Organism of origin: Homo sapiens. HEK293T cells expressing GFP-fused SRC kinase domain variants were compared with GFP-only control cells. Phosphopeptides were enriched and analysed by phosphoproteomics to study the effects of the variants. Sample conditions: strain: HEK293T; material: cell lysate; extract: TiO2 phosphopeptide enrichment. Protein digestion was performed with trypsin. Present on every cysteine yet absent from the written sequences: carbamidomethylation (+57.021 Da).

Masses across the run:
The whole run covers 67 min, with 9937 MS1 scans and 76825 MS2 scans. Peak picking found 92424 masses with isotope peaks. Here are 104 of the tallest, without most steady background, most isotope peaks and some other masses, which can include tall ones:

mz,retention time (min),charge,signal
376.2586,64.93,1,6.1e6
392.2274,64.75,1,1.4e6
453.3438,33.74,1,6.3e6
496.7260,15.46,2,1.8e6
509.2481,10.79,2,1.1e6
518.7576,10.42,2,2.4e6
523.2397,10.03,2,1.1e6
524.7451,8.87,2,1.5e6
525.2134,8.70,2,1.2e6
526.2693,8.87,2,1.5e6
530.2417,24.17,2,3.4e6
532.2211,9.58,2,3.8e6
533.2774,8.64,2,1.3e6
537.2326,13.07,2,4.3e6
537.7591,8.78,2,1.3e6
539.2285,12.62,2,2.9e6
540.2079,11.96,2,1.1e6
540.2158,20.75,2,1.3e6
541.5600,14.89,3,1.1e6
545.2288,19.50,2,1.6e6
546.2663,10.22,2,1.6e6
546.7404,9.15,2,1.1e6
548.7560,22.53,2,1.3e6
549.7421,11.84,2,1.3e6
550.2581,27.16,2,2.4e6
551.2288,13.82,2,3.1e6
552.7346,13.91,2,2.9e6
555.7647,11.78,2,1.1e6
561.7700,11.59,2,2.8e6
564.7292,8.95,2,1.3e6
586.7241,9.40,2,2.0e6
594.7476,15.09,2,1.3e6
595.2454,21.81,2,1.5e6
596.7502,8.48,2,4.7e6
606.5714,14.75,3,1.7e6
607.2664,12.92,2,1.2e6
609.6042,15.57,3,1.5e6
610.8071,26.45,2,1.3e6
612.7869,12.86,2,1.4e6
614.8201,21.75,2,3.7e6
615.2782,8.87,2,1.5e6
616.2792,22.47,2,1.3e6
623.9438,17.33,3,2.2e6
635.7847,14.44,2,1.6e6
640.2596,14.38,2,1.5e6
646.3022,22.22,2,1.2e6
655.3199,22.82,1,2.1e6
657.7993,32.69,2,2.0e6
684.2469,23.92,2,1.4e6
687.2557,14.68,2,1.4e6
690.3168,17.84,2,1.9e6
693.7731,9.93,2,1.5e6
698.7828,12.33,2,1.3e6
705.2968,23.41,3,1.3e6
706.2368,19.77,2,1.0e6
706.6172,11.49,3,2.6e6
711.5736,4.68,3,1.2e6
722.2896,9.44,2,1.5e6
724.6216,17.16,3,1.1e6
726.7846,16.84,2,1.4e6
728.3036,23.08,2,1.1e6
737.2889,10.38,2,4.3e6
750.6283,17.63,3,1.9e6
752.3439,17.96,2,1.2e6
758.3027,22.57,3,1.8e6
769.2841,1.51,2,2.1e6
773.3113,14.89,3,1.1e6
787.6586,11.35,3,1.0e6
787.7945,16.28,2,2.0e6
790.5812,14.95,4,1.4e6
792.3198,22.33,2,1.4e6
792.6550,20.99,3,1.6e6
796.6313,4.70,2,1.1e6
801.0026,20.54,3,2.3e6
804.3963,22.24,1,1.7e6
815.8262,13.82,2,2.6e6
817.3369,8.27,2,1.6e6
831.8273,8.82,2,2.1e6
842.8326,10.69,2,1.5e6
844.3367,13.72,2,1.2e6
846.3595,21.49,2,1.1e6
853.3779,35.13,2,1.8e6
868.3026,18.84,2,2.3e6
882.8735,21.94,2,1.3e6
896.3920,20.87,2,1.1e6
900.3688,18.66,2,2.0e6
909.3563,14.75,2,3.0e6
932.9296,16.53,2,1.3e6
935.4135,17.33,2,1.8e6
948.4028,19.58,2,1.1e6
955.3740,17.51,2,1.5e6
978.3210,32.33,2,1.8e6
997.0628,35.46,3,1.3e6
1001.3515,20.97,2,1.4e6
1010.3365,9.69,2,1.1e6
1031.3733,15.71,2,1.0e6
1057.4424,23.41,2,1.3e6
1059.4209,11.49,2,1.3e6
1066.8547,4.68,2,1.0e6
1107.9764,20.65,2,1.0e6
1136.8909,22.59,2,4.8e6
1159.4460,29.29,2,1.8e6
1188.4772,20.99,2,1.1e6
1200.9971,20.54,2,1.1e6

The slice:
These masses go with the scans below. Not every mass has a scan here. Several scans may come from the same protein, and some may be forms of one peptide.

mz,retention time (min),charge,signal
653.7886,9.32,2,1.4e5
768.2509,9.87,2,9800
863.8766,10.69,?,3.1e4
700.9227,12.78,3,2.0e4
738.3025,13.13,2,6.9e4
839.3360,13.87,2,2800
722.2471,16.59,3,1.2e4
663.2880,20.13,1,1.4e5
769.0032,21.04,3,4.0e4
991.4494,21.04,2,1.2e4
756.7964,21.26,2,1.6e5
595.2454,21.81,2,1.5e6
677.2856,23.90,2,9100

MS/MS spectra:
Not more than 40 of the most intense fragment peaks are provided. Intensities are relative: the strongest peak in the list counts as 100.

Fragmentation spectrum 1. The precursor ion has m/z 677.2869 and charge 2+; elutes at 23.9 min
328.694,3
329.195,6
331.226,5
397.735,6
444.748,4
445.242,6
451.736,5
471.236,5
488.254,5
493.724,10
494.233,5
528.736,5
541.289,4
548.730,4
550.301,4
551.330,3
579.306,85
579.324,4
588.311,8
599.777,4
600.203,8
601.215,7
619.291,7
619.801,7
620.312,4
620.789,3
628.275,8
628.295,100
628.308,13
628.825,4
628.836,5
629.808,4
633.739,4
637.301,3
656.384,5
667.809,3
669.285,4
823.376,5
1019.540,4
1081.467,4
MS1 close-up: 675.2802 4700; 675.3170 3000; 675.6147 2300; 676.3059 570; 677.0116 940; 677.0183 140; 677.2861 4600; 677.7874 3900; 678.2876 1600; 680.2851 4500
Potential peptides:
- S(ph)LSYS(ph)PVERR: highly likely
- SLS(ph)YS(ph)PVERR: less likely
From: Serine/arginine repetitive matrix protein 2 (SRRM2, Q9UQ35)
Marked peaks for the leading candidate:
m/z 656.384: y5+
m/z 328.694: y5++
m/z 823.376: y6+
m/z 493.724: y7++
m/z 488.254: y8-H3PO4++
m/z 528.736: y8-NH3++
m/z 600.203: b5-H3PO4+
m/z 1081.467: b9-H3PO4+
m/z 628.295: precursor-H3PO4++

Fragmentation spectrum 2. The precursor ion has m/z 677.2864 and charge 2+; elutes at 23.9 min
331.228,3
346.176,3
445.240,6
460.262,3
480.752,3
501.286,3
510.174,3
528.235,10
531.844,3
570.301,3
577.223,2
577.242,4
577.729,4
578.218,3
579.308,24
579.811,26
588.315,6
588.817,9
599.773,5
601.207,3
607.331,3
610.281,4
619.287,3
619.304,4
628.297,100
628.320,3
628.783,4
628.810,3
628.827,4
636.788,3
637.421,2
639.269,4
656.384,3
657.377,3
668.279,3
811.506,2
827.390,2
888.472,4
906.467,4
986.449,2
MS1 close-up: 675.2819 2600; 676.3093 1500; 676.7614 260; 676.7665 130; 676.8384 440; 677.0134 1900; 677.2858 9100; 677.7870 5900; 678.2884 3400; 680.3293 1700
Potential peptides:
- SLS(ph)YS(ph)PVERR: about even
- SLS(ph)Y(ph)SPVERR: less likely
- SLSY(ph)S(ph)PVERR: less likely
From: Serine/arginine repetitive matrix protein 2 (SRRM2, Q9UQ35)
Marked peaks for the leading candidate:
m/z 460.262: y3+
m/z 656.384: y5+
m/z 986.449: y7+
m/z 577.223: y8++
m/z 888.472: y7-H3PO4+
m/z 528.235: y8-H3PO4++
m/z 628.297: precursor-H3PO4++
m/z 668.279: precursor-H2O++

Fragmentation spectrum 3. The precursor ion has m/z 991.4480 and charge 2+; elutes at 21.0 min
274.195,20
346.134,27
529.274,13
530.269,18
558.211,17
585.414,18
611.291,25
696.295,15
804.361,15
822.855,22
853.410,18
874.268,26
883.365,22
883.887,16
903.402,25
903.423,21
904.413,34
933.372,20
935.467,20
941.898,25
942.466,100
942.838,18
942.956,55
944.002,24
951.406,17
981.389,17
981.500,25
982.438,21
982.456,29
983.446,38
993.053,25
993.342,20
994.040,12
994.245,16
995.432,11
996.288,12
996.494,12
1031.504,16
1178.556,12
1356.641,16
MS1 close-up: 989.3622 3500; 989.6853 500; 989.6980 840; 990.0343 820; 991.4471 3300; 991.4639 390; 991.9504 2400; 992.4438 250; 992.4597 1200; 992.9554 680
Potential peptides:
- SGSSQELDVKPSAS(ph)PQER: about even
- SGSSQELDVKPS(ph)ASPQER: less likely
From: Serine/arginine repetitive matrix protein 2 (SRRM2, Q9UQ35), if the peptide is right
Marked peaks for the leading candidate:
m/z 529.274: y4+
m/z 951.406: y8+
m/z 1178.556: y10+
m/z 903.402: b9+
m/z 1031.504: b10+
m/z 853.410: y8-H3PO4+
m/z 933.372: y8-H2O+
m/z 981.500: y9-H3PO4+
m/z 558.211: b6-H2O+
m/z 942.466: precursor-H3PO4++
m/z 982.438: precursor-H2O++

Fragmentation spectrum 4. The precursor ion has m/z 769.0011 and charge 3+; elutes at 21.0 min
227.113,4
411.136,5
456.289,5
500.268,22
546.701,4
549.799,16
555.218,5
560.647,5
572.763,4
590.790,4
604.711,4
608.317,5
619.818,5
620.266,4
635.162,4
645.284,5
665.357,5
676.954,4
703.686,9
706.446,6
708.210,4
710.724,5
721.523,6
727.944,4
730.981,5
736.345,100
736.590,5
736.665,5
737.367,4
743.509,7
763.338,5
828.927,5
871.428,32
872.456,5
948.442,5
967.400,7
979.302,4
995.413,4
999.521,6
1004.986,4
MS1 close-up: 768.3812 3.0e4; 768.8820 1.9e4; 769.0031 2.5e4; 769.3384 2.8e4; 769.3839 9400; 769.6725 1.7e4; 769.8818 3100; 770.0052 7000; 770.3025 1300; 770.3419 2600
Potential peptides:
- S(ph)RS(ph)GSSQELDVKPSASPQER: less likely
- SRS(ph)GS(ph)SQELDVKPSASPQER: less likely
- S(ph)RSGS(ph)SQELDVKPSASPQER: less likely
- S(ph)RSGSS(ph)QELDVKPSASPQER: less likely
From: Serine/arginine repetitive matrix protein 2 (SRRM2, Q9UQ35), if the peptide is right
Marked peaks for the leading candidate:
m/z 871.428: y8+
m/z 999.521: y9+
m/z 500.268: y9++
m/z 549.799: y10++
m/z 635.162: b5+
m/z 979.302: b8+
m/z 546.701: b9++
m/z 555.218: b10-H3PO4++
m/z 736.345: precursor-H3PO4+++
m/z 763.338: precursor-NH3+++

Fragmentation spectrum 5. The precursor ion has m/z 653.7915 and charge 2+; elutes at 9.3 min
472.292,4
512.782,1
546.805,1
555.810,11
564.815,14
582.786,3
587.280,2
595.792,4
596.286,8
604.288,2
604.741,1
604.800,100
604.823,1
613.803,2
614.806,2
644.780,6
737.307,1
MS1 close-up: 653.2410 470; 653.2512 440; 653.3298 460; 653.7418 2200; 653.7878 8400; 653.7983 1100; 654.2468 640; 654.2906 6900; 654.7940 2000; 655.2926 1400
Potential peptides:
- S(ph)RSRTS(ph)PVTR: less likely
- SRS(ph)RTS(ph)PVTR: less likely
- SRSRT(ph)S(ph)PVTR: less likely
From: Serine/arginine repetitive matrix protein 2 (SRRM2, Q9UQ35), if the peptide is right
Marked peaks for the leading candidate:
m/z 472.292: y4+
m/z 737.307: b6-H3PO4+
m/z 604.800: precursor-H3PO4++
m/z 644.780: precursor-H2O++

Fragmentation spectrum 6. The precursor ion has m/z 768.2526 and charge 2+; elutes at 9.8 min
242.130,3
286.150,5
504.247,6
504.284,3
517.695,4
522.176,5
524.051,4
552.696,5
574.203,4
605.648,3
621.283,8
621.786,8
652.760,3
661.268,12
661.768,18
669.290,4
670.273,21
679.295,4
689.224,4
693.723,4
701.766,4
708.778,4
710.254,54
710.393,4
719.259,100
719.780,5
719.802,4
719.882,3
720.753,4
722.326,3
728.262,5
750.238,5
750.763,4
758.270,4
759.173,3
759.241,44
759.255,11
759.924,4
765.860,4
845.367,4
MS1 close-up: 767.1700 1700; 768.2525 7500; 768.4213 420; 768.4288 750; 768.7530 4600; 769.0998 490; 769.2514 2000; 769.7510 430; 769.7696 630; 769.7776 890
Potential peptides: unknown

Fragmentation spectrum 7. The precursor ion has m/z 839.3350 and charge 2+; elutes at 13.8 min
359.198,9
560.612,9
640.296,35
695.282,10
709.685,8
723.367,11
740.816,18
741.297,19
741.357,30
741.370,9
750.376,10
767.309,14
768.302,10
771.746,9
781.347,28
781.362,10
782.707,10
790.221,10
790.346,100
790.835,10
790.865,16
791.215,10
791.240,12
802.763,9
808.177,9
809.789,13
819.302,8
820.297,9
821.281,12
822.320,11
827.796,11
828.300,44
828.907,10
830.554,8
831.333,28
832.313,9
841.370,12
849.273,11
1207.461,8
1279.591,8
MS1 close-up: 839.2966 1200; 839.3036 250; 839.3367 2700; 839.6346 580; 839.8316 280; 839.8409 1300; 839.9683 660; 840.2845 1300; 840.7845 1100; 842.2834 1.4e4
Potential peptides:
- SGSS(ph)PGLRDGSGT(ph)PSR: about even
- SGSS(ph)PGLRDGS(ph)GTPSR: less likely
- SGSS(ph)PGLRDGSGTPS(ph)R: less likely
- SGS(ph)SPGLRDGSGT(ph)PSR: less likely
From: Serine/arginine repetitive matrix protein 2 (SRRM2, Q9UQ35), if the peptide is right
Marked peaks for the leading candidate:
m/z 359.198: y3+
m/z 741.297: y7+
m/z 1279.591: y12+
m/z 640.296: y12++
m/z 767.309: y14++
m/z 790.346: precursor-H3PO4++

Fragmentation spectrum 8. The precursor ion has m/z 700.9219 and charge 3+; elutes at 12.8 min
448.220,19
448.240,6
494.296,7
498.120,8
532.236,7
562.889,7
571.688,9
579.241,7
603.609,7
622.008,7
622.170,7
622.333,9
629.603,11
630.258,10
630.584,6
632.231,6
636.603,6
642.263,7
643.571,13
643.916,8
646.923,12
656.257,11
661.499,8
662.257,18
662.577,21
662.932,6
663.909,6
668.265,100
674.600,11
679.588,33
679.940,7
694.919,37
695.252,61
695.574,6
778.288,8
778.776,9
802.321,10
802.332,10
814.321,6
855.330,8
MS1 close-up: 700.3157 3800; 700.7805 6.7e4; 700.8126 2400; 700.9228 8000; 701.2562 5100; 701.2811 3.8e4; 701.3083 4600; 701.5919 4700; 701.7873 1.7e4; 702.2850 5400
Potential peptides:
- DGSGT(ph)PSRHS(ph)LSGSS(ph)PGM(ox)K: less likely
- DGS(ph)GTPSRHS(ph)LSGSS(ph)PGM(ox)K: less likely
- DGSGT(ph)PS(ph)RHSLSGSS(ph)PGM(ox)K: less likely
From: Serine/arginine repetitive matrix protein 2 (SRRM2, Q9UQ35), if the peptide is right
Marked peaks for the leading candidate:
m/z 448.220: y4+
m/z 632.231: y11++
m/z 802.321: y14++
m/z 643.571: y17+++
m/z 662.577: y18+++
m/z 498.120: b5+
m/z 571.688: b10++
m/z 579.241: b11-H3PO4++
m/z 778.288: b15-H3PO4++
m/z 855.330: b17-H3PO4++
m/z 668.265: precursor-H3PO4+++
m/z 679.588: precursor-CH4SO+++
m/z 694.919: precursor-H2O+++
m/z 695.252: precursor-NH3+++

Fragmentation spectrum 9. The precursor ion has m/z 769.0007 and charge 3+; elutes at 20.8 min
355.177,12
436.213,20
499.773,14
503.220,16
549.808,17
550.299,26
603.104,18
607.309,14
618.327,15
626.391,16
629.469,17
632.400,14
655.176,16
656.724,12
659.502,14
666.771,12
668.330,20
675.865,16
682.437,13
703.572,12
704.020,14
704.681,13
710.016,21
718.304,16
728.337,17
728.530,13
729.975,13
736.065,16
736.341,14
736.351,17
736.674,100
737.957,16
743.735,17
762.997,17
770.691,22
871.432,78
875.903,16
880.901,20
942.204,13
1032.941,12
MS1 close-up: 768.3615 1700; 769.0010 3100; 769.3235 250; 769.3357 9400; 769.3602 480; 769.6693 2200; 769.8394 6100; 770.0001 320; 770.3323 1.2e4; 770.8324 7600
Potential peptides:
- SRSGS(ph)S(ph)QELDVKPSASPQER: less likely
- SRS(ph)GSS(ph)QELDVKPSASPQER: less likely
- S(ph)RSGSS(ph)QELDVKPSASPQER: less likely
- SRS(ph)GS(ph)SQELDVKPSASPQER: less likely
From: Serine/arginine repetitive matrix protein 2 (SRRM2, Q9UQ35), if the peptide is right
Marked peaks for the leading candidate:
m/z 871.432: y8+
m/z 436.213: y8++
m/z 549.808: y10++
m/z 607.309: y11++
m/z 875.903: y15++
m/z 736.341: precursor-H3PO4+++
m/z 762.997: precursor-H2O+++

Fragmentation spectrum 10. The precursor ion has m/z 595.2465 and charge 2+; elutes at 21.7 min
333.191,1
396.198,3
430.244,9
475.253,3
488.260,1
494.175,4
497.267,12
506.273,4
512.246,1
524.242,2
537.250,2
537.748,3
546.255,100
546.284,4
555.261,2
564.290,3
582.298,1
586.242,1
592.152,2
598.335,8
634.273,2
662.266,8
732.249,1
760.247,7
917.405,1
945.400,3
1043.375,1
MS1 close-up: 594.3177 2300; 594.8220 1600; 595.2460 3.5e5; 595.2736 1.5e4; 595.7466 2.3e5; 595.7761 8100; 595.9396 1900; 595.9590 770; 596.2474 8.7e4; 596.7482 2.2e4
Potential peptides:
- S(ph)RTS(ph)PAPWK: more likely than not
- SRT(ph)S(ph)PAPWK: less likely
From: Serine/arginine repetitive matrix protein 2 (SRRM2, Q9UQ35)
Marked peaks for the leading candidate:
m/z 333.191: y2+
m/z 430.244: y3+
m/z 598.335: y5+
m/z 592.152: b4+
m/z 760.247: b6+
m/z 1043.375: b8+
m/z 494.175: b4-H3PO4+
m/z 662.266: b6-H3PO4+
m/z 945.400: b8-H3PO4+
m/z 732.249: a6+
m/z 546.255: precursor-H3PO4++
m/z 586.242: precursor-H2O++

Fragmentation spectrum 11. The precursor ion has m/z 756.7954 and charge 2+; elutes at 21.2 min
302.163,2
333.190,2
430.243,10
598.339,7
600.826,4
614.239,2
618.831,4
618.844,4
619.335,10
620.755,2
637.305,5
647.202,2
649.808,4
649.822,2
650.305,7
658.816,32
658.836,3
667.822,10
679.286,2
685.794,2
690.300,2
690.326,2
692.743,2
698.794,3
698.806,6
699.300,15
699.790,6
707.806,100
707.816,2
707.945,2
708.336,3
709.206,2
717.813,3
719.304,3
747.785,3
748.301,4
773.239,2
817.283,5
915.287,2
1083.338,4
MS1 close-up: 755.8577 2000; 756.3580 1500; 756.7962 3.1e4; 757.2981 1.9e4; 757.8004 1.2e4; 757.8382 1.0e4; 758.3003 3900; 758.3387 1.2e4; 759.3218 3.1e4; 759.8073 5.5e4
Potential peptides:
- S(ph)RS(ph)RTS(ph)PAPWK: about even
From: Serine/arginine repetitive matrix protein 2 (SRRM2, Q9UQ35), if the peptide is right
Marked peaks:
m/z 333.190: y2+
m/z 430.243: y3+
m/z 598.339: y5+
m/z 647.202: b4+
m/z 1083.338: b8+
m/z 748.301: y6-NH3+
m/z 817.283: b6-H3PO4+
m/z 707.806: precursor-H3PO4++
m/z 747.785: precursor-H2O++

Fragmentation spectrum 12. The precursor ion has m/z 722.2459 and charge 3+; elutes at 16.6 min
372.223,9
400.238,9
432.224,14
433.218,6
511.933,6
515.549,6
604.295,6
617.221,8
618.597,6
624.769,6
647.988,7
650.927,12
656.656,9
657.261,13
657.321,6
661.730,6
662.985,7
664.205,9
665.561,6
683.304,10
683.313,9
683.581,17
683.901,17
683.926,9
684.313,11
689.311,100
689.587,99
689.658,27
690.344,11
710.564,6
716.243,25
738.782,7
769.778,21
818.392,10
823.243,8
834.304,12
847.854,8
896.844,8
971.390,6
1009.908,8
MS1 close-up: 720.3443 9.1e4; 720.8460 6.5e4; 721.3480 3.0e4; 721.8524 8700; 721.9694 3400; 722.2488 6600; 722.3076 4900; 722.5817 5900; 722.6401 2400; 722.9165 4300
Potential peptides:
- DGSGT(ph)PSRHSLS(ph)GS(ph)S(ph)PGMK: less likely
- DGSGT(ph)PSRHS(ph)LSGS(ph)S(ph)PGMK: less likely
- DGS(ph)GTPSRHSLS(ph)GS(ph)S(ph)PGMK: less likely
- DGS(ph)GTPSRHS(ph)LSGS(ph)S(ph)PGMK: less likely
From: Serine/arginine repetitive matrix protein 2 (SRRM2, Q9UQ35), if the peptide is right
Marked peaks for the leading candidate:
m/z 432.224: y4+
m/z 823.243: y7+
m/z 664.205: y11++
m/z 834.304: y14++
m/z 683.901: y18+++
m/z 689.587: precursor-H3PO4+++
m/z 716.243: precursor-H2O+++

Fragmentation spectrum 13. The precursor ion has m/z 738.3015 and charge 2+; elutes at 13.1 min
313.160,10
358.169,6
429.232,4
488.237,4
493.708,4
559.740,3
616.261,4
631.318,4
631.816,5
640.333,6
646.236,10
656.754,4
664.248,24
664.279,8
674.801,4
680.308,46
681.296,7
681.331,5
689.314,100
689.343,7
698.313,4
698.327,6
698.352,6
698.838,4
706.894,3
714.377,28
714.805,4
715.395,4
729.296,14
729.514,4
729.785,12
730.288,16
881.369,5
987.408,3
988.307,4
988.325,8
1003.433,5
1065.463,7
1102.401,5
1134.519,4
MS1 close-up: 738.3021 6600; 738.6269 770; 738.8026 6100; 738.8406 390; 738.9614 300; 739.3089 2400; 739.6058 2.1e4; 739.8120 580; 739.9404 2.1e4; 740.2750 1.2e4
Potential peptides:
- SRS(ph)PSS(ph)PELNNK: more likely than not
- S(ph)RSPSS(ph)PELNNK: less likely
- SRS(ph)PS(ph)SPELNNK: less likely
From: Serine/arginine repetitive matrix protein 2 (SRRM2, Q9UQ35)
Marked peaks for the leading candidate:
m/z 714.377: y6+
m/z 881.369: y7+
m/z 1065.463: y9+
m/z 988.325: b8+
m/z 358.169: y3-NH3+
m/z 313.160: b3-H3PO4+
m/z 664.248: b6-H3PO4+
m/z 1003.433: b9-H3PO4+
m/z 616.261: b11-H3PO4++
m/z 689.314: precursor-H3PO4++
m/z 729.296: precursor-H2O++
m/z 729.785: precursor-NH3++
m/z 730.288: precursor-NH3++ iso1

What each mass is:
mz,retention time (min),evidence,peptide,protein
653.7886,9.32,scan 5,S(ph)RSRTS(ph)PVTR (only a guess),"SRRM2, if the peptide is right"
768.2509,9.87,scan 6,unknown,-
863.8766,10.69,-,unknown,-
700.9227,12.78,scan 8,DGSGT(ph)PSRHS(ph)LSGSS(ph)PGM(ox)K (only a guess),"SRRM2, if the peptide is right"
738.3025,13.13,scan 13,SRS(ph)PSS(ph)PELNNK (site uncertain),SRRM2
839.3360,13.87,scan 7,SGSS(ph)PGLRDGSGT(ph)PSR (only a guess),"SRRM2, if the peptide is right"
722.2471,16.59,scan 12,DGSGT(ph)PSRHSLS(ph)GS(ph)S(ph)PGMK (only a guess),"SRRM2, if the peptide is right"
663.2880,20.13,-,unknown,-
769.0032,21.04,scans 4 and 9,S(ph)RS(ph)GSSQELDVKPSASPQER (only a guess),"SRRM2, if the peptide is right"
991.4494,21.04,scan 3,SGSSQELDVKPSAS(ph)PQER (uncertain),"SRRM2, if the peptide is right"
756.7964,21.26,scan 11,S(ph)RS(ph)RTS(ph)PAPWK (only a guess),"SRRM2, if the peptide is right"
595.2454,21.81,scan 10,S(ph)RTS(ph)PAPWK (site uncertain),SRRM2
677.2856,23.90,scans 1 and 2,S(ph)LSYS(ph)PVERR (site uncertain),SRRM2

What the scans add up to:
- Scans 1, 2, 10 and 13: 3 peptides of Serine/arginine repetitive matrix protein 2 (SRRM2, Q9UQ35). These scans cover residues 1497-1508, 1854-1862 and 2690-2699 of its 2752 residues. Scans 3, 4, 5, 7, 8, 9, 11 and 12 may belong here too.